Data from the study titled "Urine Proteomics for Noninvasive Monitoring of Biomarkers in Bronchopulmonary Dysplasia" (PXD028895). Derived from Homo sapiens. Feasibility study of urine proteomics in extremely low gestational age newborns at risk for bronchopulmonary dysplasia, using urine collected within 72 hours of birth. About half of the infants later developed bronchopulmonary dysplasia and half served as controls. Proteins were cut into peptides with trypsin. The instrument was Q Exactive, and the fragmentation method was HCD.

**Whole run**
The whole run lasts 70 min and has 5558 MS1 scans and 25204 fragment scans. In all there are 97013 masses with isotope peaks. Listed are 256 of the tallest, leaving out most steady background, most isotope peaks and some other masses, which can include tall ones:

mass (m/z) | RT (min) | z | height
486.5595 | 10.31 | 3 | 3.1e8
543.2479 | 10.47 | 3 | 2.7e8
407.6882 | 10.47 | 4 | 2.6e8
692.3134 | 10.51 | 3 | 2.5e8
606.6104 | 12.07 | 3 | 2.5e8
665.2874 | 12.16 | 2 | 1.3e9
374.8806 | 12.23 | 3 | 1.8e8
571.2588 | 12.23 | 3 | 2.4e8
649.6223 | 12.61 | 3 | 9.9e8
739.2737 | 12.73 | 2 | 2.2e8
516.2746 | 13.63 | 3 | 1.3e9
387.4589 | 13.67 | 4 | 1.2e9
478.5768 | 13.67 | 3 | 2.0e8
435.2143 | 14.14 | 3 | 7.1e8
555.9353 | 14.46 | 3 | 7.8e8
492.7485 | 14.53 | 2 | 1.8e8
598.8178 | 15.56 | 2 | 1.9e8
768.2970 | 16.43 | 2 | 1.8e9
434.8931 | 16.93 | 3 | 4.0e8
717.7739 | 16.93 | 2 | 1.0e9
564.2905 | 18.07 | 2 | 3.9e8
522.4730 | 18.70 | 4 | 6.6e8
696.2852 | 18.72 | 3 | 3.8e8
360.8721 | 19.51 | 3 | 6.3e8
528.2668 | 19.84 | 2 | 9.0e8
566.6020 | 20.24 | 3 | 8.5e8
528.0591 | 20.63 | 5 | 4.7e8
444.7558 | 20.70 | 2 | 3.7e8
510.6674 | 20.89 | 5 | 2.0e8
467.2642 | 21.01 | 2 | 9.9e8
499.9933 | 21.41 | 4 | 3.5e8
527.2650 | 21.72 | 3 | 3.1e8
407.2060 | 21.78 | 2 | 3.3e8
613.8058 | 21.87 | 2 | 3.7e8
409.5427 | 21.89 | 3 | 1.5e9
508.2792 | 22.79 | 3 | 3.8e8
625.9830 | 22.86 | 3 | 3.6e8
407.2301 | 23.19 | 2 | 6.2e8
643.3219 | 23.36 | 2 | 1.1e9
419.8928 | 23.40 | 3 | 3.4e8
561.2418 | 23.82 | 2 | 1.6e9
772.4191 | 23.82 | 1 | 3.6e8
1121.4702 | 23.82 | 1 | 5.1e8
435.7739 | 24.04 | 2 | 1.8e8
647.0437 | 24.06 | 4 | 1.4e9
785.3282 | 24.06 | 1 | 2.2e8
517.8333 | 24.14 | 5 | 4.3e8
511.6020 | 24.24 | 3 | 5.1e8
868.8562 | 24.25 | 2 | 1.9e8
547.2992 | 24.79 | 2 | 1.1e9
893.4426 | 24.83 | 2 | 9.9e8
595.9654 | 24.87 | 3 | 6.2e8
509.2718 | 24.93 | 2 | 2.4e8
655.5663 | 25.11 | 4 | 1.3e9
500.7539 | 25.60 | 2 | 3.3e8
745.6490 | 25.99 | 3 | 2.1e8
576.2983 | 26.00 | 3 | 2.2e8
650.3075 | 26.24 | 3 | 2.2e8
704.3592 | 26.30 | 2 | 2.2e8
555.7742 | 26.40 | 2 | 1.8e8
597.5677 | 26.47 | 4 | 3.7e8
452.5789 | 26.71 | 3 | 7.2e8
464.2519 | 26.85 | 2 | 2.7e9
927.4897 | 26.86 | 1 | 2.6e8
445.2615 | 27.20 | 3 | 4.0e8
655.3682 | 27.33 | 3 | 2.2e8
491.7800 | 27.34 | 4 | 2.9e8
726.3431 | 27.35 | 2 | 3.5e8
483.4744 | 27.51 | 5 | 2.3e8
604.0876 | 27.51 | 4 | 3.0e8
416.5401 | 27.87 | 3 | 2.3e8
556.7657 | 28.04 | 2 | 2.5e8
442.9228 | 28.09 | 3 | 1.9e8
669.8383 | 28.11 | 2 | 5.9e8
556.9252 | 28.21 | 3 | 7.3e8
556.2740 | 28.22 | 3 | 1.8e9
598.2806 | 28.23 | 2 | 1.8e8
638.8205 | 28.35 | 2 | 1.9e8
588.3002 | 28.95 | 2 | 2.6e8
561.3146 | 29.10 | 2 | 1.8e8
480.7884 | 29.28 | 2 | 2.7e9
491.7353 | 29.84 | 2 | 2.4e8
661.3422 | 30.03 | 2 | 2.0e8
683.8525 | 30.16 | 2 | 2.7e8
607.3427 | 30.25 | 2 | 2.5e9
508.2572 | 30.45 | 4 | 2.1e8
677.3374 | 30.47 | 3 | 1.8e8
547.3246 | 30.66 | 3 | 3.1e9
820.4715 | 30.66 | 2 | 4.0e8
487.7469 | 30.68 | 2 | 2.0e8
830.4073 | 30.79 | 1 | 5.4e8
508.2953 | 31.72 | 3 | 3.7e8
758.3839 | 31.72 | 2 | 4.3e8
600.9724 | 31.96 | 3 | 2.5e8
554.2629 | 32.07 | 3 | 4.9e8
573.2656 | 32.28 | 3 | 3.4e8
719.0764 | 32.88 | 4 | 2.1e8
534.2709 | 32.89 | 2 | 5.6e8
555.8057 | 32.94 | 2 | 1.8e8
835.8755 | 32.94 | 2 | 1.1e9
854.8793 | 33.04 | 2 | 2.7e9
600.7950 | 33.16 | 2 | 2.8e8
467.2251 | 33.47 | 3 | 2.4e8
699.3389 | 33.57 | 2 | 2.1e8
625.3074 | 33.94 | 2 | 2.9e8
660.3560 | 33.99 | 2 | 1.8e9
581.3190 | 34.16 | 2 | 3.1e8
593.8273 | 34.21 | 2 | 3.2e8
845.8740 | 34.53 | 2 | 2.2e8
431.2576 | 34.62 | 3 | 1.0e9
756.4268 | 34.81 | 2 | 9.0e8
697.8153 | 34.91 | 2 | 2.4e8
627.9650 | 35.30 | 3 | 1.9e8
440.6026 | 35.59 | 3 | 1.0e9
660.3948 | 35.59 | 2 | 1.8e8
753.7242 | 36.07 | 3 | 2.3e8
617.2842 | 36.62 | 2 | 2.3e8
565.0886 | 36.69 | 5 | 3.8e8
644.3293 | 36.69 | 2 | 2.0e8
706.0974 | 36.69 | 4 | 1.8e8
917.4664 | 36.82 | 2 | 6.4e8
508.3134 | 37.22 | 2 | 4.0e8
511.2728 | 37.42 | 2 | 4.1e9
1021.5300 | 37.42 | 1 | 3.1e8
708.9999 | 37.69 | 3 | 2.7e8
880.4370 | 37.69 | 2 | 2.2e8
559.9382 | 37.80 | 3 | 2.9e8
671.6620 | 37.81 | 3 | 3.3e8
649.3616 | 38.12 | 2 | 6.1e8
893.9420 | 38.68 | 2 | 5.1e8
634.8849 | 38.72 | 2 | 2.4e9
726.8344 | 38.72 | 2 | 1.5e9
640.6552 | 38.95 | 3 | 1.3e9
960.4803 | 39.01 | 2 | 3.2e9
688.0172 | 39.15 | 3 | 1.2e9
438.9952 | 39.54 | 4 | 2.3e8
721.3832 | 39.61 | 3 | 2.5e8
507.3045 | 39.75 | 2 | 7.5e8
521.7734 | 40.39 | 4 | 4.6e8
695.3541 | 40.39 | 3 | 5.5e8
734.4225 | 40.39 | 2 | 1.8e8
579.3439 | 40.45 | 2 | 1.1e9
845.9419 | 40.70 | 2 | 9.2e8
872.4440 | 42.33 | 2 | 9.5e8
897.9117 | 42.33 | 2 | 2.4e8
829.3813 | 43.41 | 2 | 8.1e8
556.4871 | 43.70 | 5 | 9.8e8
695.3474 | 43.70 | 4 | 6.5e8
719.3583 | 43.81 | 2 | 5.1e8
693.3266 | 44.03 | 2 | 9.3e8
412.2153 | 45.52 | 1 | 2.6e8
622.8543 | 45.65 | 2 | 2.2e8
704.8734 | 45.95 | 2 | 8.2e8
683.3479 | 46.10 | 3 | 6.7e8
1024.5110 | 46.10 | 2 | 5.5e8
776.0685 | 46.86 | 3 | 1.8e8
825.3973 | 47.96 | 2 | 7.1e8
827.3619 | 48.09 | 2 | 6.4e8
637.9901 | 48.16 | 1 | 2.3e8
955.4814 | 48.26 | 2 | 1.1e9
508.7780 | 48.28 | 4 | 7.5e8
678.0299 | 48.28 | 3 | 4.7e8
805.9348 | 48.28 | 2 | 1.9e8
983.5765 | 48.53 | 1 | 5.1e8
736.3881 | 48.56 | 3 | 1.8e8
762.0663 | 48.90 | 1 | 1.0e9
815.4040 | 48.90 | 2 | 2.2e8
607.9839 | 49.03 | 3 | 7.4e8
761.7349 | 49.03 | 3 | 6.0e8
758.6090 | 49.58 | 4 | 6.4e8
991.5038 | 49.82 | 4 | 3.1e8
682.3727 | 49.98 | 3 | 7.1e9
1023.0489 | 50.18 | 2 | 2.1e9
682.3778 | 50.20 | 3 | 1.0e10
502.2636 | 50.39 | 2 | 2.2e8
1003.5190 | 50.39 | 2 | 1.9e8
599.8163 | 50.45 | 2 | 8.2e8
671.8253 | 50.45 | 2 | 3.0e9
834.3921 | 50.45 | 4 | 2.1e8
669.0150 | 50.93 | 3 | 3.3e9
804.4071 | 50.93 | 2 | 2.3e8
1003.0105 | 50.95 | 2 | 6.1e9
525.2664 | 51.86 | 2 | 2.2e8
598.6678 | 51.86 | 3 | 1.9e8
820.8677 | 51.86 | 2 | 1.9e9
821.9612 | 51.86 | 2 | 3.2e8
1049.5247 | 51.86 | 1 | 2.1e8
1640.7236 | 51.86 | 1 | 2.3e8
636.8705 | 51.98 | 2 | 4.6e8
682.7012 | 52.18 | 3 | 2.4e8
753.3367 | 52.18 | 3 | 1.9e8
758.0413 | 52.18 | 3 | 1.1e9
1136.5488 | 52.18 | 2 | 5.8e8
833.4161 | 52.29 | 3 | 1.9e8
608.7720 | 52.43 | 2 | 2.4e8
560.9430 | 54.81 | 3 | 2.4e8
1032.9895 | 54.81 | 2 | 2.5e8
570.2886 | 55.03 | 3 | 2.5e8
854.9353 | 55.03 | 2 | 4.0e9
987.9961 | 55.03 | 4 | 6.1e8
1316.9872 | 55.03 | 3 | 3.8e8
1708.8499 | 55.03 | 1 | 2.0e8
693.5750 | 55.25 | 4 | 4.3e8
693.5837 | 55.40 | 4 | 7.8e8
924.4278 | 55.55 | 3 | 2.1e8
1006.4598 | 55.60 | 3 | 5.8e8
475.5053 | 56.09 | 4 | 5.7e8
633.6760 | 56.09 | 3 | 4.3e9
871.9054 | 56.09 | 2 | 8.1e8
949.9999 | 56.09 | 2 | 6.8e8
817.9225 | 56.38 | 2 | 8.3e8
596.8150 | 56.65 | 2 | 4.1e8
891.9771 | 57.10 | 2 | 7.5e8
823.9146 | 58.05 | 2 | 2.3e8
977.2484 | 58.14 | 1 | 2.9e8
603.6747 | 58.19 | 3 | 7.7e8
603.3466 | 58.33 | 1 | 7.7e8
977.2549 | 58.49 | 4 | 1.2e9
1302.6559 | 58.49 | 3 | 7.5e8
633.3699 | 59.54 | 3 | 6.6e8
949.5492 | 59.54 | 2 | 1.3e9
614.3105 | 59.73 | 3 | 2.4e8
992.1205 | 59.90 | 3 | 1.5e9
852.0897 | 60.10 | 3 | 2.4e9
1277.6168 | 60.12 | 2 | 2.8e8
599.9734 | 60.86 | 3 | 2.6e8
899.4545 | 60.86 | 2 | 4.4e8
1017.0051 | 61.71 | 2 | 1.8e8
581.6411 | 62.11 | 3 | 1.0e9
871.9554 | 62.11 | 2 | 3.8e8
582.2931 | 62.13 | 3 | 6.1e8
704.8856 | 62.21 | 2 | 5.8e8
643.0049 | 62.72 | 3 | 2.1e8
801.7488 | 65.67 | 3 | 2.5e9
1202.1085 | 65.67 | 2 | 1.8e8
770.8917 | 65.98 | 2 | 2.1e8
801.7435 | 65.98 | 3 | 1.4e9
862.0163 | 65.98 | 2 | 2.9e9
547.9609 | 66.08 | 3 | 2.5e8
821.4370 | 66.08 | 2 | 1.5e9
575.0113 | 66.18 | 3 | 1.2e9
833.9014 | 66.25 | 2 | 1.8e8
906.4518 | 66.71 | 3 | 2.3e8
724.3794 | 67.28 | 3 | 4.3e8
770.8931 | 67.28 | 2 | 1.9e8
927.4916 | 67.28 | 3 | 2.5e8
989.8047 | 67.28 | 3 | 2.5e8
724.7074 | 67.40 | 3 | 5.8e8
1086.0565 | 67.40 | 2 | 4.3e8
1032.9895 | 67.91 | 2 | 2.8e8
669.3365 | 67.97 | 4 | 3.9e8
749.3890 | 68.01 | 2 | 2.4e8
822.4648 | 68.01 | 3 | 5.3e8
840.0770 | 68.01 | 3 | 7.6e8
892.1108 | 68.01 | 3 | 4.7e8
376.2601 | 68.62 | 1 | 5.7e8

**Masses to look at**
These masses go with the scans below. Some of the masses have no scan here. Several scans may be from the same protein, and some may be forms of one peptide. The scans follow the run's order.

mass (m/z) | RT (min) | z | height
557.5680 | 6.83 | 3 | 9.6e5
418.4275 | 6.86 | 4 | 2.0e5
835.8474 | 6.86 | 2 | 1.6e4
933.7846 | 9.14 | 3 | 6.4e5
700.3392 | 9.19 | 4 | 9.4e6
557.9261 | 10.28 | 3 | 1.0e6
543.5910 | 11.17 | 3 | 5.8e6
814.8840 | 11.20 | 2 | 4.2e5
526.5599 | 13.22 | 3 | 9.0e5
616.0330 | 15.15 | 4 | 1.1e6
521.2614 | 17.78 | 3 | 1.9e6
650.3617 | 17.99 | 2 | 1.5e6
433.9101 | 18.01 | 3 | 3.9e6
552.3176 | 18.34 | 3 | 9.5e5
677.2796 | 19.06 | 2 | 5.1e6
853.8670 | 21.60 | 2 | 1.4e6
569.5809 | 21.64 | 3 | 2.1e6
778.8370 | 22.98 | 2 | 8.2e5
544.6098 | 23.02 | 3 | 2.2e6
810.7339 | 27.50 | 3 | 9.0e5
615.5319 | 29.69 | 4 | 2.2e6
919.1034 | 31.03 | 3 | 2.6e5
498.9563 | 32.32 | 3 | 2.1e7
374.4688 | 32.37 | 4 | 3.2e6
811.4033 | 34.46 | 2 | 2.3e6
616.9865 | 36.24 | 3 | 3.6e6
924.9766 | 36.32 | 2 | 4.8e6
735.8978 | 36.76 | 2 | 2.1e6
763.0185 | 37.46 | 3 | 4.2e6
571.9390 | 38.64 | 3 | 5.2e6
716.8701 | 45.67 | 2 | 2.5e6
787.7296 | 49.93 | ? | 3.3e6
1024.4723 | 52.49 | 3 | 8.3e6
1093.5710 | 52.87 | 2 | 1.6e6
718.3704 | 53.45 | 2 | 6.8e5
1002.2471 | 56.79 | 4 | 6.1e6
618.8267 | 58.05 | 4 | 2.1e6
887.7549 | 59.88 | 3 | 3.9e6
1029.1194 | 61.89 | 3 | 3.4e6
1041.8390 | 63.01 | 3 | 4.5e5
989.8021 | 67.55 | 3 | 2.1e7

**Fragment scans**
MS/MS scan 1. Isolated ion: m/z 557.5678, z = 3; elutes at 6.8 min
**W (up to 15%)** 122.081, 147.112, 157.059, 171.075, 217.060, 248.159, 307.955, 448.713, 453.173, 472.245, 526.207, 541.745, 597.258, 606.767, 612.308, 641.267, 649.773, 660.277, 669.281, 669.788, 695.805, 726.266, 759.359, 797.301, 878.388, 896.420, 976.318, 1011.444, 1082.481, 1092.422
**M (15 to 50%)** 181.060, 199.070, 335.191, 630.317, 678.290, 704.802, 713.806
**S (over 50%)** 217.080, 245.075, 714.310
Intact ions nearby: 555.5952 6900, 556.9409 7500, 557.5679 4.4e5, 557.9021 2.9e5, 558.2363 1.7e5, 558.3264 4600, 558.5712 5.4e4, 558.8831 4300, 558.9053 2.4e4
Best hit: DEAGSEADHEGTHSTK [99%]
Source protein: Fibrinogen alpha chain (FGA, P02671)
What each peak is: 147.11 y1 +K | 248.16 y2 +T | 335.19 y3 +S | 472.25 y4 +H | 630.32 y6 +GT | 759.36 y7 +E | 896.42 y8 +H | 448.71 y8 2+ | 1011.44 y9 +D | 1082.48 y10 +A | 541.75 y10 2+ | 649.77 y12 2+ +SE | 678.29 y13 2+ +G | 713.81 y14 2+ +A | 245.08 b2 +DE | 612.31 y6-H2O | 597.26 y11-H2O 2+ | 641.27 y12-NH3 2+ | 669.28 y13-H2O 2+ | 704.80 y14-H2O 2+ | 217.08 a2 | 453.17 int(EADH) | 714.31 y14 2+ 13C

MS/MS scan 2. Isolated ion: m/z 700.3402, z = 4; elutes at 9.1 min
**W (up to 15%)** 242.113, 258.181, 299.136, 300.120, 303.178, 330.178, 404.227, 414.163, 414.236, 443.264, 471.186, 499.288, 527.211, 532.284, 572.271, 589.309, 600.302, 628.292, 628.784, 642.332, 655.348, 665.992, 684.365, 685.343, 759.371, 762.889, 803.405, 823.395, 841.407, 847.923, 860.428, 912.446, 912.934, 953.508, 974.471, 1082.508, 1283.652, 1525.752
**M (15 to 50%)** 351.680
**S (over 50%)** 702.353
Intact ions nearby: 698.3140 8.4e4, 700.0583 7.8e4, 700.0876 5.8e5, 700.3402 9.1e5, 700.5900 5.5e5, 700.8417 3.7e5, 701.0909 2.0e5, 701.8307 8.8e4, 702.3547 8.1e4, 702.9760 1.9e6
Best hit: not identified

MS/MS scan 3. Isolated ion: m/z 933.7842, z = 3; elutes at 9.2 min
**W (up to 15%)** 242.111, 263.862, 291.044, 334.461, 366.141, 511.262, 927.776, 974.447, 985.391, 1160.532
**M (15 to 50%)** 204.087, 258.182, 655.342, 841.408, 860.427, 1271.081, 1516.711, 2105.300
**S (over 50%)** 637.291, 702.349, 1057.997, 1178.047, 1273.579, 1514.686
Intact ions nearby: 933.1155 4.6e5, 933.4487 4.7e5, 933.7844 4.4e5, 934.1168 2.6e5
Best hit: not identified

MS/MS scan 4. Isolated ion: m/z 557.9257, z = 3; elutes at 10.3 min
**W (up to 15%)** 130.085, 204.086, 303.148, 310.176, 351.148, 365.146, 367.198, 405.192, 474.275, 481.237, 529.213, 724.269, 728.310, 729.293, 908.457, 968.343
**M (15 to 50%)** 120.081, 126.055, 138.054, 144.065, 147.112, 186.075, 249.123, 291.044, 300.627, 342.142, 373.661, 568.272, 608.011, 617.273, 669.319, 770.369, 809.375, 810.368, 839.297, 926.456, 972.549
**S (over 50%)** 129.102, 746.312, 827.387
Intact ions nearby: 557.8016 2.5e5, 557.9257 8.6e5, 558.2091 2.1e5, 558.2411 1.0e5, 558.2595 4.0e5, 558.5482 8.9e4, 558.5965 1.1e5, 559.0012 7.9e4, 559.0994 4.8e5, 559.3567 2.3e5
Best hit: [+43.0058]-MKENAEVGTTSNGYK [85%]
Source protein: Desmocollin-2 (DSC2, Q02487)
What each peak is: 147.11 y1 +K | 310.18 y2 +Y | 367.20 y3 +G | 481.24 y4 +N | 568.27 y5 +S | 669.32 y6 +T | 770.37 y7 +T | 827.39 y8 +G | 926.46 y9 +V | 303.15 b2 +[+43.0058]-MK | 617.27 b5 +ENA | 746.31 b6 +E | 373.66 b6 2+ | 129.10 y1-H2O | 130.09 y1-NH3 | 809.38 y8-H2O | 810.37 y8-NH3 | 405.19 y8-H2O 2+ | 529.21 b4-NH3 | 300.63 b5-NH3 2+ | 728.31 b6-H2O | 729.29 b6-NH3 | 365.15 b6-NH3 2+

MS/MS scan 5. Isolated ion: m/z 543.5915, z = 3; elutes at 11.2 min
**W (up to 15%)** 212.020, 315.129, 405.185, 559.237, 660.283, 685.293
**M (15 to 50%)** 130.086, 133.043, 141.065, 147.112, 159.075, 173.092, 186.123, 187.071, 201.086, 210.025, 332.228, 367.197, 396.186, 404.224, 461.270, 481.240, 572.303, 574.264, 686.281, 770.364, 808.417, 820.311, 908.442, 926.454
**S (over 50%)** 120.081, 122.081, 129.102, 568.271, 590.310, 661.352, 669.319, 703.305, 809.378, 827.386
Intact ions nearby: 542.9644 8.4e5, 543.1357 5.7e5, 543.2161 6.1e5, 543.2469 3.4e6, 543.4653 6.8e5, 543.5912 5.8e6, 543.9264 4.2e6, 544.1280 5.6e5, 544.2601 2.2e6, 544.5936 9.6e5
Compared with scan 4, this peptide measures about 43.00 Da lighter. Recurring here: scan 4's y1, y3, y4, y5, y6, y7, y8 and y9. Shifted by that mass: that scan's b5 to 574.26, b6 to 703.31.
Best hit: MKENAEVGTTSNGYK [99%]
Source protein: Desmocollin-2 (DSC2, Q02487)
What each peak is: 147.11 y1 +K | 367.20 y3 +GY | 481.24 y4 +N | 568.27 y5 +S | 669.32 y6 +T | 770.36 y7 +T | 827.39 y8 +G | 926.45 y9 +V | 574.26 b5 | 703.31 b6 +E | 129.10 y1-H2O | 130.09 y1-NH3 | 809.38 y8-H2O | 908.44 y9-H2O | 685.29 b6-H2O | 686.28 b6-NH3 | 141.07 int(GT-H2O) | 159.08 int(GT) | 173.09 int(AE-CO) | 201.09 int(AE) | 315.13 int(ENA)
Likely co-fragmented peptide: ADDKETC[+57.0215]FAEEGKK/3 at m/z 543.25, with 187.07 b2 | 332.23 y3 | 461.27 y4 | 559.24 b5 | 590.31 y5 | 660.28 b6 | 661.35 y6 | 808.42 y7 | 820.31 b7

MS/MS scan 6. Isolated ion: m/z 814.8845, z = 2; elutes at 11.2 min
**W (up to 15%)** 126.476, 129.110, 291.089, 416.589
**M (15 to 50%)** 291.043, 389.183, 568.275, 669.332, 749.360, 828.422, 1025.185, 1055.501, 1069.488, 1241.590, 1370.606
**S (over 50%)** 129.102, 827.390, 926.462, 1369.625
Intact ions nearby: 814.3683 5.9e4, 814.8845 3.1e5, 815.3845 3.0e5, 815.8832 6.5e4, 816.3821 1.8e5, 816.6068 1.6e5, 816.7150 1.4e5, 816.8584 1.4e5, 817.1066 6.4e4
The same neutral mass as scan 5, at another charge and at about the same time. The peaks in common include scan 5's y5, y6, y8 and y9.
Best hit: MKENAEVGTTSNGYK [99%]
Source protein: Desmocollin-2 (DSC2, Q02487)
What each peak is: 568.28 y5 | 669.33 y6 +T | 827.39 y8 +GT | 926.46 y9 +V | 1055.50 y10 +E | 1369.63 y13 +ENA | 749.36 y14 2+ +K | 389.18 b3 +MKE | 129.10 y1-H2O

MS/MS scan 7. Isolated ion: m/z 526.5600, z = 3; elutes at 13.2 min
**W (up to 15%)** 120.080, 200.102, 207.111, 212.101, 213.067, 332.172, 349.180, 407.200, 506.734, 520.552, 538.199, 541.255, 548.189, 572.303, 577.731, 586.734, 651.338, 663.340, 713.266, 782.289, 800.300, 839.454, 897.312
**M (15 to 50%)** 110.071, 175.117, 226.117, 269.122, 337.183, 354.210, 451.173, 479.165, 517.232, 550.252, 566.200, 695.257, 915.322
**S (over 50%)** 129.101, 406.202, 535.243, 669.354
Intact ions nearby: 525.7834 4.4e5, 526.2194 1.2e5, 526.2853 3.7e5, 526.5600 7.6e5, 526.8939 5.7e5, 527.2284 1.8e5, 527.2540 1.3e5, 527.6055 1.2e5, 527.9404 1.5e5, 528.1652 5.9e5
Best hit: C[+39.9949]PTHSFSDKEGSSR [70%]
Source protein: Ephrin type-A receptor 7 (EPHA7, Q15375), if the peptide is right
What each peak is: 175.12 y1 +R | 349.18 y3 +SS | 406.20 y4 +G | 535.24 y5 +E | 663.34 y6 +K | 332.17 y6 2+ | 506.73 y9 2+ +FSD | 550.25 y10 2+ +S | 479.17 b4 | 566.20 b5 +S | 713.27 b6 +F | 800.30 b7 +S | 915.32 b8 +D | 586.73 b10 2+ +KE | 517.23 y5-H2O | 548.19 b5-H2O | 695.26 b6-H2O | 782.29 b7-H2O | 897.31 b8-H2O | 577.73 b10-H2O 2+ | 213.07 a2 | 451.17 a4 | 520.55 precursor-H2O 3+ | 110.07 imm. H | 120.08 imm. F

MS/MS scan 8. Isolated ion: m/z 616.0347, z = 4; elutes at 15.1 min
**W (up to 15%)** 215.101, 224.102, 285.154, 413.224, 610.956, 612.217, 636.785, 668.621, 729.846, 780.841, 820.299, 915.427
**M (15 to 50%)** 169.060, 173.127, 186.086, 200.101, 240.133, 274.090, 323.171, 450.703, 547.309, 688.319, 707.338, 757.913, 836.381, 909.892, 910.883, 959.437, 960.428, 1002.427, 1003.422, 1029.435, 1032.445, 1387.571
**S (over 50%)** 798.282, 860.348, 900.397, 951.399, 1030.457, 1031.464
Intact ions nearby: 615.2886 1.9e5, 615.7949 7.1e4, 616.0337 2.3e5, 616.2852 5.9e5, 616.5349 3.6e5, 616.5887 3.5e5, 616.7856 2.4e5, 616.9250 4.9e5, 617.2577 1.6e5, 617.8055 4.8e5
Best hit: unassigned

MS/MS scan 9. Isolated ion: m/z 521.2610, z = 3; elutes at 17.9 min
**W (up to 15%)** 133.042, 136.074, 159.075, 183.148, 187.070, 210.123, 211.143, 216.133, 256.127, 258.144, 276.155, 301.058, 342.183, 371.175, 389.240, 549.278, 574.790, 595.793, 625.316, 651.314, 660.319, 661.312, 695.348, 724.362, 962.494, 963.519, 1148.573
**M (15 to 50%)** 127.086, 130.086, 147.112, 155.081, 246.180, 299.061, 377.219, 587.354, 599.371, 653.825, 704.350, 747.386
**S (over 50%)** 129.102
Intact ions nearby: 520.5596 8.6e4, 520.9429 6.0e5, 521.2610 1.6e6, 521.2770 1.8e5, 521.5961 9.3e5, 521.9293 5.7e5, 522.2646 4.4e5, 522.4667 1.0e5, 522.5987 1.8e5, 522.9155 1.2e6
Best hit: GPTGTGESKC[+57.0215]PLMVK [99%]
Source protein: Transthyretin (TTR, P02766)
What each peak is: 147.11 y1 +K | 246.18 y2 +V | 377.22 y3 +M | 587.35 y5 +PL | 747.39 y6 +C[+57.0215] | 1148.57 y10 | 574.79 y10 2+ | 625.32 y11 2+ +T | 653.83 y12 2+ +G | 704.35 y13 2+ +T | 155.08 b2 +GP | 256.13 b3 +T | 129.10 y1-H2O | 130.09 y1-NH3 | 695.35 y13-H2O 2+ | 127.09 a2 | 159.08 int(TG) | 183.15 int(PL-CO) | 187.07 int(GE) | 211.14 int(PL) | 216.13 int(SK) | 342.18 int(PLM) | 371.18 int(C[+57.0215]PL) | 133.04 imm. C(cam)

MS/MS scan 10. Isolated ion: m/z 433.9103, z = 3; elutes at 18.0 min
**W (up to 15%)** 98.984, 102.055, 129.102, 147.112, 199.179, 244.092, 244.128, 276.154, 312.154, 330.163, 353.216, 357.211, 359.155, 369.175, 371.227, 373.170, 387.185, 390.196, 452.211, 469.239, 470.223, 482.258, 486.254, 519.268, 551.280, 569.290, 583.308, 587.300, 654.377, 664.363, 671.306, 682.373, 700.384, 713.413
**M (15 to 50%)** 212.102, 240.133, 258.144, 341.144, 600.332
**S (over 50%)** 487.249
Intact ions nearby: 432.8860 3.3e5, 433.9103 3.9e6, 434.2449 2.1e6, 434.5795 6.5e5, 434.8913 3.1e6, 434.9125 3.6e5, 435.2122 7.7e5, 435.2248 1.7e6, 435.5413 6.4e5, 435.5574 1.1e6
Best hit: EKETVIIPNEK [99%]
Source protein: Mimecan (OGN, P20774)
What each peak is: 147.11 y1 +K | 276.15 y2 +E | 390.20 y3 +N | 487.25 y4 +P | 244.13 y4 2+ | 600.33 y5 +I | 713.41 y6 +I | 357.21 y6 2+ | 258.14 b2 +EK | 387.19 b3 +E | 587.30 b5 +TV | 700.38 b6 +I | 129.10 y1-H2O | 373.17 y3-NH3 | 469.24 y4-H2O | 583.31 y5-NH3 | 240.13 b2-H2O | 369.18 b3-H2O | 470.22 b4-H2O | 569.29 b5-H2O | 682.37 b6-H2O | 102.06 a1 | 212.10 int(PN) | 244.09 int(NE) | 312.15 int(ETV-H2O) | 330.16 int(ETV) | 341.14 int(PNE)

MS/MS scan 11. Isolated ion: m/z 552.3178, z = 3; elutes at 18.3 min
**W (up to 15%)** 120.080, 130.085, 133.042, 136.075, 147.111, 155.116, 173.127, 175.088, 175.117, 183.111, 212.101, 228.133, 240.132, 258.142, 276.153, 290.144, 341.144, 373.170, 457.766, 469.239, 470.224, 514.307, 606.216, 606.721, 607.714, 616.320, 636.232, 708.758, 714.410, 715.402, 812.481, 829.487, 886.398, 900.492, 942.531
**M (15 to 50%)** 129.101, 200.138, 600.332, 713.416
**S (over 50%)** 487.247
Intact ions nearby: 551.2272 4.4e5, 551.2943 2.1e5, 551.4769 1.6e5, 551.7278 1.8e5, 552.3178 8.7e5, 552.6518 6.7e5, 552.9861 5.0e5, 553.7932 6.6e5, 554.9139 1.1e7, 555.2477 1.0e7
Compared with scan 10, this peptide measures about 355.22 Da heavier. The peaks in common include that scan's y1, y2, y4, y5 and y6. Moved by the same mass: that scan's b5 to 942.53 (b8 here).
Best hit: NIKEKETVIIPNEK [99%]
Source protein: Mimecan (OGN, P20774)
What each peak is: 147.11 y1 +K | 276.15 y2 +E | 487.25 y4 +PN | 600.33 y5 +I | 713.42 y6 +I | 812.48 y7 +V | 714.41 y12 2+ | 228.13 b2 +NI | 942.53 b8 | 129.10 y1-H2O | 130.09 y1-NH3 | 258.14 y2-H2O | 373.17 y3-NH3 | 469.24 y4-H2O | 470.22 y4-NH3 | 200.14 a2 | 212.10 int(PN) | 341.14 int(PNE)

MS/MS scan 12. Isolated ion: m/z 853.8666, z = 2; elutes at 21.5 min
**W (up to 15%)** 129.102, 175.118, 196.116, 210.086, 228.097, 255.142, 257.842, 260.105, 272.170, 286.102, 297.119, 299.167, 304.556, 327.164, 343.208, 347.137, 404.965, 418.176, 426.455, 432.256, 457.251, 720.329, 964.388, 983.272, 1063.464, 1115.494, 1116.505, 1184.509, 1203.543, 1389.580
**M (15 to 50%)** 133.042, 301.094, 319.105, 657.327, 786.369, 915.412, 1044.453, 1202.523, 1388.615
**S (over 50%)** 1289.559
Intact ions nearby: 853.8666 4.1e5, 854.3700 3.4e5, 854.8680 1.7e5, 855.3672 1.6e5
Best hit: GTC[+57.0215]VSSAEEEAENAPR [99%]
Source protein: Ephrin type-A receptor 7 (EPHA7, Q15375)
What each peak is: 175.12 y1 +R | 272.17 y2 +P | 343.21 y3 +A | 457.25 y4 +N | 657.33 y6 +AE | 786.37 y7 +E | 915.41 y8 +E | 1044.45 y9 +E | 1115.49 y10 +A | 1202.52 y11 +S | 1289.56 y12 +S | 1388.62 y13 +V | 319.11 b3 +GTC[+57.0215] | 418.18 b4 +V | 255.14 y2-NH3 | 1184.51 y11-H2O | 301.09 b3-H2O | 260.11 int(C[+57.0215]V) | 347.14 int(C[+57.0215]VS) | 133.04 imm. C(cam) | 1116.51 y10 13C

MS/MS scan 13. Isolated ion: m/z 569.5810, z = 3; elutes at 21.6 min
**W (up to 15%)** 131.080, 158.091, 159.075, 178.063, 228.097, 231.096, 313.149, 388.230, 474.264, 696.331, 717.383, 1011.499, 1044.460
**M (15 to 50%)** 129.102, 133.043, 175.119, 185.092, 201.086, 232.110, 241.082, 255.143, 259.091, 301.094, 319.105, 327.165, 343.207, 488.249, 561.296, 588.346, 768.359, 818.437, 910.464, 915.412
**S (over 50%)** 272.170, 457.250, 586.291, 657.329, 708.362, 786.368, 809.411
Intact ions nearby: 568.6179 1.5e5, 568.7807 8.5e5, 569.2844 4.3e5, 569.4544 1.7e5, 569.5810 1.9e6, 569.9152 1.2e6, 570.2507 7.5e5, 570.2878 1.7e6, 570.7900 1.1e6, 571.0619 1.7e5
The same neutral mass as scan 12, at another charge and at about the same time. Recurring here: that scan's y1, y2, y3, y4, y6, y7, y8 and y9.
Best hit: GTC[+57.0215]VSSAEEEAENAPR [99%]
Source protein: Ephrin type-A receptor 7 (EPHA7, Q15375)
What each peak is: 175.12 y1 +R | 272.17 y2 +P | 343.21 y3 +A | 457.25 y4 +N | 586.29 y5 +E | 657.33 y6 +A | 786.37 y7 +E | 915.41 y8 +E | 1044.46 y9 +E | 159.08 b2 +GT | 319.11 b3 +C[+57.0215] | 158.09 y1-NH3 | 255.14 y2-NH3 | 768.36 y7-H2O | 301.09 b3-H2O | 131.08 a2 | 201.09 int(AE) | 231.10 int(EE-CO) | 241.08 int(EE-H2O) | 259.09 int(EE) | 133.04 imm. C(cam)

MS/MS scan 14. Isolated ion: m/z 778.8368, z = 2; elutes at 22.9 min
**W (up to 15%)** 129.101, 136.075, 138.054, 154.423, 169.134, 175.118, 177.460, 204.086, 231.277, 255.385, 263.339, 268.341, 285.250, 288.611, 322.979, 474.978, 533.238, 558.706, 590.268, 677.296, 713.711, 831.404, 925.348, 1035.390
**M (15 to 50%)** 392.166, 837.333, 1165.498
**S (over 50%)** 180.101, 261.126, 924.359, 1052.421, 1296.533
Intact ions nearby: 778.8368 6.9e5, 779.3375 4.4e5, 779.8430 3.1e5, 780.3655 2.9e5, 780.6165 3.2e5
Best hit: LM[+15.9949]MLQSC[+57.0215]SGPTC[+57.0215]R [99%]
Source protein: N-acetylglucosamine-6-sulfatase (GNS, P15586)
What each peak is: 175.12 y1 +R | 590.27 y5 | 677.30 y6 +S | 837.33 y7 +C[+57.0215] | 924.36 y8 +S | 1052.42 y9 +Q | 1165.50 y10 +L | 1296.53 y11 +M | 261.13 b2 +LM[+15.9949] | 392.17 b3 +M | 1035.39 y9-NH3

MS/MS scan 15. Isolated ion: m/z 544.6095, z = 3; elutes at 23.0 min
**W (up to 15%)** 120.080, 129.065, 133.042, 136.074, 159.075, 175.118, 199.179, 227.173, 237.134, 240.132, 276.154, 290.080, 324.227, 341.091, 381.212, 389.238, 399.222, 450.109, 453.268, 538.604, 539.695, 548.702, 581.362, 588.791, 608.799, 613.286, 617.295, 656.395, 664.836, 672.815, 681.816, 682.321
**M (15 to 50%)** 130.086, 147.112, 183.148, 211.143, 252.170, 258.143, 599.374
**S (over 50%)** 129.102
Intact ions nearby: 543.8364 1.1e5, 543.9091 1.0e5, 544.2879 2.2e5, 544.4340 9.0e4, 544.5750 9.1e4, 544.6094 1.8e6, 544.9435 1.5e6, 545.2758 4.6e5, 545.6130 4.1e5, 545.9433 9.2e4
Best hit: KELEQMC[+57.0215]NPIIT[+27.9949]K [40%]
Source protein: Heat shock 70 kDa protein 1-like (HSPA1L, P34931), if the peptide is right
What each peak is: 147.11 y1 +K | 276.15 y2 +T[+27.9949] | 389.24 y3 +I | 599.37 y5 +PI | 258.14 b2 +KE | 129.10 y1-H2O | 130.09 y1-NH3 | 581.36 y5-H2O | 240.13 b2-H2O | 613.29 b10-H2O 2+ | 538.60 precursor-H2O 3+ | 324.23 int(PII) | 453.27 int(PIIT[+27.9949]) | 133.04 imm. C(cam)

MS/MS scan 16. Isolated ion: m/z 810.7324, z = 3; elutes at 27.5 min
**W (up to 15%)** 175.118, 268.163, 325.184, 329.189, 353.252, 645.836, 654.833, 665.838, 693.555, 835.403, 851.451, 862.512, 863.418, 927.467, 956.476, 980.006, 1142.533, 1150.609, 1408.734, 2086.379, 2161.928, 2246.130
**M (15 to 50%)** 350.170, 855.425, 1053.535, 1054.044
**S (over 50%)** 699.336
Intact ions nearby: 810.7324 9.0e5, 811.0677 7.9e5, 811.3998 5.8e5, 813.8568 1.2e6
Best hit: no peptide assigned

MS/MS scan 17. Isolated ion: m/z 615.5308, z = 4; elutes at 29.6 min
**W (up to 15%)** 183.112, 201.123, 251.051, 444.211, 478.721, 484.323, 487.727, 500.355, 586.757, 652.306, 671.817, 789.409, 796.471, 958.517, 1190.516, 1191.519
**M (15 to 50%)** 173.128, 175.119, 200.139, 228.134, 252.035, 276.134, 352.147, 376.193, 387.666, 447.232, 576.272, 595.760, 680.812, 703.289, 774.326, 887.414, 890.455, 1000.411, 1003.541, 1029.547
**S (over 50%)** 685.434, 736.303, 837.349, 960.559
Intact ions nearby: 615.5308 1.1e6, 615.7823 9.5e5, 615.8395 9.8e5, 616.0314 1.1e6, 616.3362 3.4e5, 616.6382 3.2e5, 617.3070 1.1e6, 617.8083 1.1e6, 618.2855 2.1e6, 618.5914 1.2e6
Best hit: GHAHDGQALSTDLGVYTC[+57.0215]EASNR [99%]
Source protein: Roundabout homolog 4 (ROBO4, Q8WZ75)
What each peak is: 175.12 y1 +R | 376.19 y3 +SN | 447.23 y4 +A | 576.27 y5 +E | 736.30 y6 +C[+57.0215] | 837.35 y7 +T | 1000.41 y8 +Y | 703.29 b7 | 352.15 b7 2+ | 774.33 b8 +A | 387.67 b8 2+ | 887.41 b9 +L | 444.21 b9 2+ | 487.73 b10 2+ +S | 1190.52 b12 +TD | 595.76 b12 2+ | 652.31 b13 2+ +L | 680.81 b14 2+ +G | 478.72 b10-H2O 2+ | 586.76 b12-H2O 2+ | 671.82 b14-H2O 2+ | 173.13 int(LS-CO) | 183.11 int(LS-H2O) | 201.12 int(LS) | 1191.52 b12 13C

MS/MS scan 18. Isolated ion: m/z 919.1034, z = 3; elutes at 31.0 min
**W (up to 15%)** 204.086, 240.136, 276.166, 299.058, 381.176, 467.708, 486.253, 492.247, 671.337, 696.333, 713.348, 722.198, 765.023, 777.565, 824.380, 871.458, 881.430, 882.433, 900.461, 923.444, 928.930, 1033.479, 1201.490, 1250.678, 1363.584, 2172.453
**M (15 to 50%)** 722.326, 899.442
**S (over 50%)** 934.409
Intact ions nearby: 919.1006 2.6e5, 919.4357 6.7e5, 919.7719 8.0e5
Best hit: EGVQKEDIPPADLSDQVPDTESETR [90%]
Source protein: Complement C3 (C3, P01024)
What each peak is: 276.17 y2 +TR | 492.25 y4 +SE | 722.33 y6 +TE | 934.41 y8 +PD | 467.71 y8 2+ | 1033.48 y9 +V | 1363.58 y12 +SDQ | 928.93 y17 2+ | 671.34 b6 | 899.44 b8 +DI | 881.43 b8-H2O | 882.43 b8-NH3 | 381.18 int(PPAD) | 486.25 int(KEDI)

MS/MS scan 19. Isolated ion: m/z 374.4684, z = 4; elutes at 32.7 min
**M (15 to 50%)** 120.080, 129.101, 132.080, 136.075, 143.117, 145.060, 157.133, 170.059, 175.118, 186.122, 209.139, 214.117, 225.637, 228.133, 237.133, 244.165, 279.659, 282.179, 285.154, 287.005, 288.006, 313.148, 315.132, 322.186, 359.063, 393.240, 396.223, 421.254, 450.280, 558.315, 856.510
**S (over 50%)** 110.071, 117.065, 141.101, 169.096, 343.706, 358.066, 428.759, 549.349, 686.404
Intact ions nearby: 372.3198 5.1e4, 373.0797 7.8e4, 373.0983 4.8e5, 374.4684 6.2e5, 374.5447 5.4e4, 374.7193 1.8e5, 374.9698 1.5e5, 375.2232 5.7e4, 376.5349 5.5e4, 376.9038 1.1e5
Best hit: GSPAINVAVHVFRK [99%]
Source protein: Transthyretin (TTR, P02766)
What each peak is: 450.28 y3 +FRK | 549.35 y4 +V | 686.40 y5 +H | 343.71 y5 2+ | 393.24 y6 2+ +V | 856.51 y7 +A | 428.76 y7 2+ | 145.06 b2 +GS | 313.15 b4 +PA | 129.10 y1-H2O | 117.07 a2 | 214.12 a3 | 285.15 a4 | 141.10 int(PA-CO) | 169.10 int(PA) | 209.14 int(VH-CO) | 228.13 int(IN) | 237.13 int(VH) | 282.18 int(PAI) | 396.22 int(PAIN) | 110.07 imm. H | 120.08 imm. F

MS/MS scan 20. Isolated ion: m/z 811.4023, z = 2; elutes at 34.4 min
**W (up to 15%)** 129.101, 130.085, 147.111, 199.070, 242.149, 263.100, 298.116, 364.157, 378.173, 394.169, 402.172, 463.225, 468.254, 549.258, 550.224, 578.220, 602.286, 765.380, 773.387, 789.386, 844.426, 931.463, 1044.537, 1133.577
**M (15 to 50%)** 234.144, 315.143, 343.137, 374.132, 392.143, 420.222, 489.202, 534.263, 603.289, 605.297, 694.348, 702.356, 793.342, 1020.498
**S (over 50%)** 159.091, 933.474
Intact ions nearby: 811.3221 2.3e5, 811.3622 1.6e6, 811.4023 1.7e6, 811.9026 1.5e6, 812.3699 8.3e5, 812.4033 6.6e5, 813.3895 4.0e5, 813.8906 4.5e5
Best hit: SSWQLSPAAPEHVAAA [90%]
Source protein: Prepronociceptin (PNOC, Q13519)
What each peak is: 468.25 y5 | 694.35 y7 +PE | 765.38 y8 +A | 933.47 y10 +PA | 1020.50 y11 +S | 1133.58 y12 +L | 489.20 b4 | 602.29 b5 +L | 343.14 b3-H2O | 242.15 int(QL) | 315.14 int(WQ) | 364.16 int(PEH) | 402.17 int(SWQ) | 463.23 int(PEHV) | 534.26 int(PEHVA) | 605.30 int(PEHVAA) | 159.09 imm. W

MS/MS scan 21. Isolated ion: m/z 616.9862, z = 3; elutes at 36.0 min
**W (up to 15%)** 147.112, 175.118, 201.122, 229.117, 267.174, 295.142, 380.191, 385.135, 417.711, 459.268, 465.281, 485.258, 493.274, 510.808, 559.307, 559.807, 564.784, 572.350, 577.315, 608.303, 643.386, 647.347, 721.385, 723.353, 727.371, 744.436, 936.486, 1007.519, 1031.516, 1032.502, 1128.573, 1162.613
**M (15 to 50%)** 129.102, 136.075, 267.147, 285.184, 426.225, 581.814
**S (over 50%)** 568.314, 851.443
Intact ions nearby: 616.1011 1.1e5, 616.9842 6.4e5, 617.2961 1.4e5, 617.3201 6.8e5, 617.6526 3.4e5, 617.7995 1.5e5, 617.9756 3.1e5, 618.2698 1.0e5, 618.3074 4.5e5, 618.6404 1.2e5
Best hit: VEPPQGIPGDDTALNGIR [99%]
Source protein: Vitelline membrane outer layer protein 1 homolog (VMO1, Q7Z5L0)
What each peak is: 175.12 y1 +R | 459.27 y4 +NGI | 572.35 y5 +L | 643.39 y6 +A | 744.44 y7 +T | 1031.52 y10 +GDD | 1128.57 y11 +P | 564.78 y11 2+ | 229.12 b2 +VE | 608.30 b6 | 721.39 b7 +I | 201.12 a2 | 380.19 int(PPQG) | 385.14 int(PGDD) | 493.27 int(PPQGI)

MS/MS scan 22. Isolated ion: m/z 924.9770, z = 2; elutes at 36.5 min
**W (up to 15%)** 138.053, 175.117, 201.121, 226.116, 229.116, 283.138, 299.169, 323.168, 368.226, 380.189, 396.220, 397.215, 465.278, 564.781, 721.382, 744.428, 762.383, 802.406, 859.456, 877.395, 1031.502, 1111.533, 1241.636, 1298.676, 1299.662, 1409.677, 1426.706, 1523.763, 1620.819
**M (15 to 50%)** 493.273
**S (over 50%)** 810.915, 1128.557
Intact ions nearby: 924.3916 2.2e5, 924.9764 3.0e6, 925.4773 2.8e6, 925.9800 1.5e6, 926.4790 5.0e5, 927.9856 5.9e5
The same neutral mass as scan 21, at another charge and at about the same time. Recurring here: that scan's b2, b7, y1, y7, y10, y11 and y11 2+.
Best hit: VEPPQGIPGDDTALNGIR [99%]
Source protein: Vitelline membrane outer layer protein 1 homolog (VMO1, Q7Z5L0)
What each peak is: 175.12 y1 +R | 744.43 y7 | 859.46 y8 +D | 1031.50 y10 +GD | 1128.56 y11 +P | 564.78 y11 2+ | 1241.64 y12 +I | 1426.71 y14 +QG | 1523.76 y15 +P | 762.38 y15 2+ | 1620.82 y16 +P | 810.92 y16 2+ | 229.12 b2 +VE | 721.38 b7 | 1111.53 y11-NH3 | 1409.68 y14-NH3 | 802.41 y16-NH3 2+ | 201.12 a2 | 226.12 int(PQ) | 283.14 int(PQG) | 299.17 int(QGI) | 323.17 int(PPQ) | 380.19 int(PPQG) | 396.22 int(PQGI) | 493.27 int(PPQGI)

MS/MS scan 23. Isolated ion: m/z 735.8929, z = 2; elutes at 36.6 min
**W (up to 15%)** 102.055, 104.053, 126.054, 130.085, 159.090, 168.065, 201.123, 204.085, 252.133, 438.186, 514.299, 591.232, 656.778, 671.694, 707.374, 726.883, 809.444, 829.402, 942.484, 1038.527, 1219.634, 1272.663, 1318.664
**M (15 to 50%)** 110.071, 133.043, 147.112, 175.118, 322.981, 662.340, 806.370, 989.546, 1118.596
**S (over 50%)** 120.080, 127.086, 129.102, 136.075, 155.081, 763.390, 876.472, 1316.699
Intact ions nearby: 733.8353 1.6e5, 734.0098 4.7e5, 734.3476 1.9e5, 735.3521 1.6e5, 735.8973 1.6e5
Best hit: GPPTELITSEVTAR [99%]
Source protein: Collagen alpha-1(XIV) chain (COL14A1, Q05707)
What each peak is: 175.12 y1 +R | 662.34 y6 | 763.39 y7 +T | 876.47 y8 +I | 989.55 y9 +L | 1118.60 y10 +E | 1219.63 y11 +T | 1316.70 y12 +P | 707.37 y13 2+ +P | 155.08 b2 +GP | 252.13 b3 +P | 809.44 b8 | 127.09 a2 | 726.88 precursor-H2O 2+ | 201.12 int(VT) | 102.06 imm. E

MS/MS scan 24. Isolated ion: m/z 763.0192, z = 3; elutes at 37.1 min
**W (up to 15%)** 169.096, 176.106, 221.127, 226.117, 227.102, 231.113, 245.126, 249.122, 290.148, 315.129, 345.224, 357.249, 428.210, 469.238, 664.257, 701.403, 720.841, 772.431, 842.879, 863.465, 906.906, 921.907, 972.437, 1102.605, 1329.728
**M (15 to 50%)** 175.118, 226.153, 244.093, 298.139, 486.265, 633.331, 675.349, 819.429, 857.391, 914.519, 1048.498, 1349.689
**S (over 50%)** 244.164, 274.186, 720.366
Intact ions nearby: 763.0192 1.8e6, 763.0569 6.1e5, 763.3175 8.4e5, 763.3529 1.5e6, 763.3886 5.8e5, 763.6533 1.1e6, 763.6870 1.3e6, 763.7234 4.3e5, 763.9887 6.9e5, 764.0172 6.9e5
Best hit: no peptide assigned

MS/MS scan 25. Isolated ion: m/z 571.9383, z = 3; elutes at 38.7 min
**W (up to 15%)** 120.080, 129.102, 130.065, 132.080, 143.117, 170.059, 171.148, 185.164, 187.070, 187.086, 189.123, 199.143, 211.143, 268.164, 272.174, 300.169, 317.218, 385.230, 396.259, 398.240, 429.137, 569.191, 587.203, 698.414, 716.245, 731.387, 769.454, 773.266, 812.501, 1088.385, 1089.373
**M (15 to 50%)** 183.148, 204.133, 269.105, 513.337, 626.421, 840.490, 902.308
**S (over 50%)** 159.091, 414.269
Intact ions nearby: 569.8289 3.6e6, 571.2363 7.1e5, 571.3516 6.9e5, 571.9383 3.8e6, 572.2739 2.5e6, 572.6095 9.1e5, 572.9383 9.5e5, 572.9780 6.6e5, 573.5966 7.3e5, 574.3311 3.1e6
Best hit: MHC[+57.0215]SAEGEWLVPIGK [90%]
Source protein: Ephrin type-A receptor 7 (EPHA7, Q15375) (or a close relative)
What each peak is: 204.13 y2 +GK | 317.22 y3 +I | 414.27 y4 +P | 513.34 y5 +V | 626.42 y6 +L | 812.50 y7 +W | 269.11 b2 +MH | 429.14 b3 +C[+57.0215] | 587.20 b5 +SA | 716.25 b6 +E | 773.27 b7 +G | 902.31 b8 +E | 1088.39 b9 +W | 129.10 y1-H2O | 396.26 y4-H2O | 398.24 y7-NH3 2+ | 569.19 b5-H2O | 183.15 int(PI-CO) | 187.07 int(EG) | 211.14 int(PI) | 268.16 int(PIG) | 272.17 int(WL-CO) | 300.17 int(WL) | 159.09 imm. W

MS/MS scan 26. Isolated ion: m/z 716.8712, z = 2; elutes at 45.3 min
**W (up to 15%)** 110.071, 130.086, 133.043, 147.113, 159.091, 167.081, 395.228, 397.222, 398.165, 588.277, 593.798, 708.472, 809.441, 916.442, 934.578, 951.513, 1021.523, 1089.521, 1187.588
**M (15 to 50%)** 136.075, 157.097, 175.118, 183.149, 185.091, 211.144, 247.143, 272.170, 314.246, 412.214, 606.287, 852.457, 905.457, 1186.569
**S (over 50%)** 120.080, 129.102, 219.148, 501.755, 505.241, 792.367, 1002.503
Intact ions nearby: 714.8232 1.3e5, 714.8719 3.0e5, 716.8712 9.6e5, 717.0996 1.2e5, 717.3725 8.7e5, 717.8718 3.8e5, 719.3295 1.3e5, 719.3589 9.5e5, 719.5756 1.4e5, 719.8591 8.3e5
Best hit: VFPSPLWTPC[+57.0215]TK [99%]
Source protein: Prepronociceptin (PNOC, Q13519)
What each peak is: 147.11 y1 +K | 505.24 y4 +PC[+57.0215]T | 606.29 y5 +T | 792.37 y6 +W | 905.46 y7 +L | 1002.50 y8 +P | 501.76 y8 2+ | 593.80 y10 2+ +PS | 247.14 b2 +VF | 129.10 y1-H2O | 130.09 y1-NH3 | 588.28 y5-H2O | 219.15 a2 | 157.10 int(PS-CO) | 167.08 int(PS-H2O) | 183.15 int(PL-CO) | 185.09 int(PS) | 211.14 int(PL) | 395.23 int(PSPL) | 397.22 int(PLW) | 120.08 imm. F | 133.04 imm. C(cam) | 159.09 imm. W

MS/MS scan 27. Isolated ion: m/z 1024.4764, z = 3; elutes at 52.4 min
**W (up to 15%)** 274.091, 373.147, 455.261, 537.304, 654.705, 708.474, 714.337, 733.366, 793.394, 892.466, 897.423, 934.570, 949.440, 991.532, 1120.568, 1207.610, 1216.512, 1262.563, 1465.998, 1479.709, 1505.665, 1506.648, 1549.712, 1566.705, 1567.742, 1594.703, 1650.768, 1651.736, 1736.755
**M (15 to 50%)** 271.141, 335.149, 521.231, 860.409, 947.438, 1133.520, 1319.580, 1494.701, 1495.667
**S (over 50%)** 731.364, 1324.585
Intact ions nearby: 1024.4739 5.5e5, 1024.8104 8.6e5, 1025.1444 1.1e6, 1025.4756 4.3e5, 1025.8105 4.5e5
Best hit: GNVLGNTHVVESQSGSWGEWSEPLWC[+57.0215]R [99%]
Source protein: Vitelline membrane outer layer protein 1 homolog (VMO1, Q7Z5L0)
What each peak is: 335.15 y2 +C[+57.0215]R | 521.23 y3 +W | 731.36 y5 +PL | 860.41 y6 +E | 947.44 y7 +S | 1133.52 y8 +W | 1262.56 y9 +E | 1319.58 y10 +G | 1505.67 y11 +W | 1736.76 y14 +SGS | 271.14 b3 +GNV | 793.39 b8 | 892.47 b9 +V | 991.53 b10 +V | 1120.57 b11 +E | 1207.61 b12 +S | 1479.71 b15 +QSG | 714.34 y5-NH3 | 1549.71 b16-NH3

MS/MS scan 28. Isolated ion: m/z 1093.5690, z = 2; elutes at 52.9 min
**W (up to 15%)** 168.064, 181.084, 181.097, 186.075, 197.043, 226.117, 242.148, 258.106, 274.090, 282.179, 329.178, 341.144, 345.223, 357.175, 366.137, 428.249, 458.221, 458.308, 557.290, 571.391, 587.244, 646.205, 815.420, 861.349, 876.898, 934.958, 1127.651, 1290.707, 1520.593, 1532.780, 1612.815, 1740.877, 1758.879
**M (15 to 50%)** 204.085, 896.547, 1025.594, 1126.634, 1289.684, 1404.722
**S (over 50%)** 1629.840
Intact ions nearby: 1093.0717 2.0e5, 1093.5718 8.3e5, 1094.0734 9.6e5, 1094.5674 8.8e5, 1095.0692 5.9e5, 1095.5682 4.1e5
Best hit: VSIQEPQDYTEPVELLAVR [99%]
Source protein: Roundabout homolog 4 (ROBO4, Q8WZ75)
What each peak is: 345.22 y3 +AVR | 458.31 y4 +L | 571.39 y5 +L | 896.55 y8 +PVE | 1025.59 y9 +E | 1126.63 y10 +T | 1289.68 y11 +Y | 1404.72 y12 +D | 1532.78 y13 +Q | 1629.84 y14 +P | 815.42 y14 2+ | 1758.88 y15 +E | 428.25 b4 | 557.29 b5 +E | 1612.82 y14-NH3 | 1740.88 y15-H2O | 934.96 y16-H2O 2+ | 282.18 b3-H2O | 226.12 int(PQ) | 242.15 int(IQ) | 258.11 int(QE) | 329.18 int(SIQ) | 341.14 int(PQD) | 458.22 int(SIQE)

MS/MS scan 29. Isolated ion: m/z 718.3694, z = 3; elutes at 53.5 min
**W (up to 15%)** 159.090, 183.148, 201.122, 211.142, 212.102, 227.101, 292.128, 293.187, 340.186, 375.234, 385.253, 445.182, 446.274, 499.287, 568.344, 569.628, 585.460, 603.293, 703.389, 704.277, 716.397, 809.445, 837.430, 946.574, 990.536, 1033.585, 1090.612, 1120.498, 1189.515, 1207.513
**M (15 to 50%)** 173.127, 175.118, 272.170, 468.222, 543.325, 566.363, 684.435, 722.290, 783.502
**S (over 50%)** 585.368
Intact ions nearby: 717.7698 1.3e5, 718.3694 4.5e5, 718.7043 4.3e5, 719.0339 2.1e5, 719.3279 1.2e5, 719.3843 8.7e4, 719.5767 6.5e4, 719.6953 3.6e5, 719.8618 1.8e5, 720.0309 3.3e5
Best hit: LSYQN[+0.9840]DPPFGSYVVPITVR [60%]; alternatively LSYQ[+0.9840]NDPPFGSYVVPITVR [40%]
Source protein: Desmocollin-2 (DSC2, Q02487)
What each peak is (top candidate): 175.12 y1 +R | 375.23 y3 +TV | 585.37 y5 +PI | 293.19 y5 2+ | 684.44 y6 +V | 783.50 y7 +V | 946.57 y8 +Y | 1033.59 y9 +S | 1090.61 y10 +G | 716.40 y13 2+ +PPF | 201.12 b2 +LS | 722.29 b6 | 1120.50 b10 | 1207.51 b11 +S | 568.34 y5-NH3 | 704.28 b6-H2O | 1189.52 b11-H2O | 173.13 a2 | 183.15 int(PI-CO) | 211.14 int(PI) | 292.13 int(YQ)

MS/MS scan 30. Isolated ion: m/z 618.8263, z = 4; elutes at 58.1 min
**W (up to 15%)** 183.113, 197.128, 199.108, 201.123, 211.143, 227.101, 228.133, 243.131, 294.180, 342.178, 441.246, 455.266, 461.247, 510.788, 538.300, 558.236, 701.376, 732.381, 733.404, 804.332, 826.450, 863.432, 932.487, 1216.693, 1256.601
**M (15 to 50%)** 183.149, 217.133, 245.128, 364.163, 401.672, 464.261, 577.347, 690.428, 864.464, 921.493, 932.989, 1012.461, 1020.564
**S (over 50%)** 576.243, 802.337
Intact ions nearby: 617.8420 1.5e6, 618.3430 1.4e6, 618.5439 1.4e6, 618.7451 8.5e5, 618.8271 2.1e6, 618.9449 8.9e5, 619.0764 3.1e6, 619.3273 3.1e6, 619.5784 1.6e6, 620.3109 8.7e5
Best hit: unidentified

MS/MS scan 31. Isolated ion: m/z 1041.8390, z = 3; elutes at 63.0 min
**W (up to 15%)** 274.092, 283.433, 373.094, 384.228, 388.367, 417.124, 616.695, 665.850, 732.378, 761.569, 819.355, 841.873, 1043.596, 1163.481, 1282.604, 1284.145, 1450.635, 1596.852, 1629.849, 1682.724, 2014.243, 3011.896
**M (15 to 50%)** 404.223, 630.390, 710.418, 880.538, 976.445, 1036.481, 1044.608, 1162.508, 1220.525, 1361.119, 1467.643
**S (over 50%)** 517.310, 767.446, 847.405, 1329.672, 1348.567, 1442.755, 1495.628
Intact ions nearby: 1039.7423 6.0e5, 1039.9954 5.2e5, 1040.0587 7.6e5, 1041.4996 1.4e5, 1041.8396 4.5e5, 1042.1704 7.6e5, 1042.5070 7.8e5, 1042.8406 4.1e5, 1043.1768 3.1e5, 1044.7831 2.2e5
Best hit: RGFGSLNDEGEGEFWLGNDYLHLLTQR [99%]
Source protein: Fibrinogen alpha chain (FGA, P02671)
What each peak is: 404.22 y3 +TQR | 517.31 y4 +L | 630.39 y5 +L | 767.45 y6 +H | 384.23 y6 2+ | 880.54 y7 +L | 1043.60 y8 +Y | 1329.67 y11 +GND | 1442.76 y12 +L | 732.38 b7 | 847.41 b8 +D | 976.45 b9 +E | 1162.51 b11 +GE | 1348.57 b13 +GE | 1495.63 b14 +F | 1467.64 a14 | 1044.61 y8 13C

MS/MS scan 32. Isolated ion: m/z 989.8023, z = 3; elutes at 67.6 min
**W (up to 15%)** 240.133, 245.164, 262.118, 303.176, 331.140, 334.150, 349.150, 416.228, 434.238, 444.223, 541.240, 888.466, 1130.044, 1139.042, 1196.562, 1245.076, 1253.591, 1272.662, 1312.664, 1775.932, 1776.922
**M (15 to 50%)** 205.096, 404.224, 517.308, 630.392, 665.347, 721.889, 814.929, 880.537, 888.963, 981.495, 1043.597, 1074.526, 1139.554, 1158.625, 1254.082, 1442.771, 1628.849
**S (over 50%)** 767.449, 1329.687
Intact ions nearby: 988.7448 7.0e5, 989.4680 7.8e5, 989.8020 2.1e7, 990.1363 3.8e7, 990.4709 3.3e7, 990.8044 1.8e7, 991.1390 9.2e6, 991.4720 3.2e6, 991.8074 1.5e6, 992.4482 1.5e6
Compared with scan 31, the neutral mass is about 156.11 Da lighter. Recurring here: that scan's y3, y4, y5, y6, y7, y8, y11 and y12.
Best hit: GFGSLNDEGEGEFWLGNDYLHLLTQR [99%]
Source protein: Fibrinogen alpha chain (FGA, P02671)
What each peak is: 303.18 y2 +QR | 404.22 y3 +T | 517.31 y4 +L | 630.39 y5 +L | 767.45 y6 +H | 880.54 y7 +L | 1043.60 y8 +Y | 1158.63 y9 +D | 1272.66 y10 +N | 1329.69 y11 +G | 665.35 y11 2+ | 1442.77 y12 +L | 721.89 y12 2+ | 1628.85 y13 +W | 814.93 y13 2+ | 1775.93 y14 +F | 888.47 y14 2+ | 981.50 y16 2+ +GE | 1074.53 y18 2+ +GE | 1139.04 y19 2+ +E | 1196.56 y20 2+ +D | 1253.59 y21 2+ +N | 205.10 b2 +GF | 262.12 b3 +G | 349.15 b4 +S | 1312.66 y11-NH3 | 1130.04 y19-H2O 2+ | 1245.08 y21-NH3 2+ | 331.14 b4-H2O | 444.22 b5-H2O | 888.96 y14 2+ 13C | 1254.08 y21 2+ 13C | 1776.92 y14 13C

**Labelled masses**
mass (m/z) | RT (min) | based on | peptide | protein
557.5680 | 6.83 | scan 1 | DEAGSEADHEGTHSTK | FGA
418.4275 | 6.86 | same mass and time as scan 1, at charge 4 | DEAGSEADHEGTHSTK | FGA
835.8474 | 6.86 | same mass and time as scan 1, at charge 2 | DEAGSEADHEGTHSTK | FGA
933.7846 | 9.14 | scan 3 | unlabelled | -
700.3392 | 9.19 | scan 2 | unlabelled | -
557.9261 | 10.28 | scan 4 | [+43.0058]-MKENAEVGTTSNGYK | DSC2
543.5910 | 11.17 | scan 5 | MKENAEVGTTSNGYK | DSC2
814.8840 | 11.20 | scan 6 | MKENAEVGTTSNGYK | DSC2
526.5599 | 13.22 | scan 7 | C[+39.9949]PTHSFSDKEGSSR (uncertain) | EPHA7, if the peptide is right
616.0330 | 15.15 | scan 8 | unlabelled | -
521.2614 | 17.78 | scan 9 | GPTGTGESKC[+57.0215]PLMVK | TTR
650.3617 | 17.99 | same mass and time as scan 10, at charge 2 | EKETVIIPNEK | OGN
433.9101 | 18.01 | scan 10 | EKETVIIPNEK | OGN
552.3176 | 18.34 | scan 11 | NIKEKETVIIPNEK | OGN
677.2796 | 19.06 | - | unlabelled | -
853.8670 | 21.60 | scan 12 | GTC[+57.0215]VSSAEEEAENAPR | EPHA7
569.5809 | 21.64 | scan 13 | GTC[+57.0215]VSSAEEEAENAPR | EPHA7
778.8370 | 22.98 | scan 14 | LM[+15.9949]MLQSC[+57.0215]SGPTC[+57.0215]R | GNS
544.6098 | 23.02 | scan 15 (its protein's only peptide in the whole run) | KELEQMC[+57.0215]NPIIT[+27.9949]K (only a guess) | HSPA1L, if the peptide is right (rests on one peptide)
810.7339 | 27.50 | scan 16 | unlabelled | -
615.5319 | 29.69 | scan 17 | GHAHDGQALSTDLGVYTC[+57.0215]EASNR | ROBO4
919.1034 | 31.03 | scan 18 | EGVQKEDIPPADLSDQVPDTESETR | C3
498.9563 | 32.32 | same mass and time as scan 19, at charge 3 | GSPAINVAVHVFRK | TTR
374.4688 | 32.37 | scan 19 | GSPAINVAVHVFRK | TTR
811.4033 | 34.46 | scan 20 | SSWQLSPAAPEHVAAA | PNOC
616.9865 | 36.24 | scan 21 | VEPPQGIPGDDTALNGIR | VMO1
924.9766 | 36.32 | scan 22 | VEPPQGIPGDDTALNGIR | VMO1
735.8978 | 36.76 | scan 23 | GPPTELITSEVTAR | COL14A1
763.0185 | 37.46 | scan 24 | unlabelled | -
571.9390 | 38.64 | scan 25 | MHC[+57.0215]SAEGEWLVPIGK | EPHA7 (or a close relative)
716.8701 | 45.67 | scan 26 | VFPSPLWTPC[+57.0215]TK | PNOC
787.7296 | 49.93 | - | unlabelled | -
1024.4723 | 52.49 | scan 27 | GNVLGNTHVVESQSGSWGEWSEPLWC[+57.0215]R | VMO1
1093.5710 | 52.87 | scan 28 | VSIQEPQDYTEPVELLAVR | ROBO4
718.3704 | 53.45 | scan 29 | LSYQN[+0.9840]DPPFGSYVVPITVR (site uncertain) | DSC2
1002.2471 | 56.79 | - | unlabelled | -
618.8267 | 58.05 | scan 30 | unlabelled | -
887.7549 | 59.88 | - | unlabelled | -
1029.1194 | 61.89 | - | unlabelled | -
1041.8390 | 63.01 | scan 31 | RGFGSLNDEGEGEFWLGNDYLHLLTQR | FGA
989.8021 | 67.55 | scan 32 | GFGSLNDEGEGEFWLGNDYLHLLTQR | FGA

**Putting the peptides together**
- Scans 1, 31 and 32: 3 peptides of Fibrinogen alpha chain (FGA, P02671). These scans cover residues 605-620 and 694-720 of its 866 residues.
- Scans 4, 5, 6 and 29: 2 peptides of Desmocollin-2 (DSC2, Q02487). These scans cover residues 480-494 and 635-653 of its 901 residues.
- Scans 9 and 19: 2 peptides of Transthyretin (TTR, P02766). These scans cover residues 21-35 and 42-55 of its 147 residues.
- Scans 10 and 11: 2 peptides of Mimecan (OGN, P20774). These scans cover residues 56-69 of its 298 residues.
- Scans 12, 13 and 25: 2 peptides of Ephrin type-A receptor 7 (EPHA7, Q15375). These scans cover residues 232-262 of its 998 residues. 1 of the peptides could also come from a close relative. Scan 7 may belong here too.
- Scans 17 and 28: 2 peptides of Roundabout homolog 4 (ROBO4, Q8WZ75). These scans cover residues 97-119 and 223-241 of its 1007 residues.
- Scans 20 and 26: 2 peptides of Prepronociceptin (PNOC, Q13519). These scans cover residues 52-63 and 68-83 of its 176 residues.
- Scans 21, 22 and 27: 2 peptides of Vitelline membrane outer layer protein 1 homolog (VMO1, Q7Z5L0). These scans cover residues 66-83 and 89-115 of its 202 residues.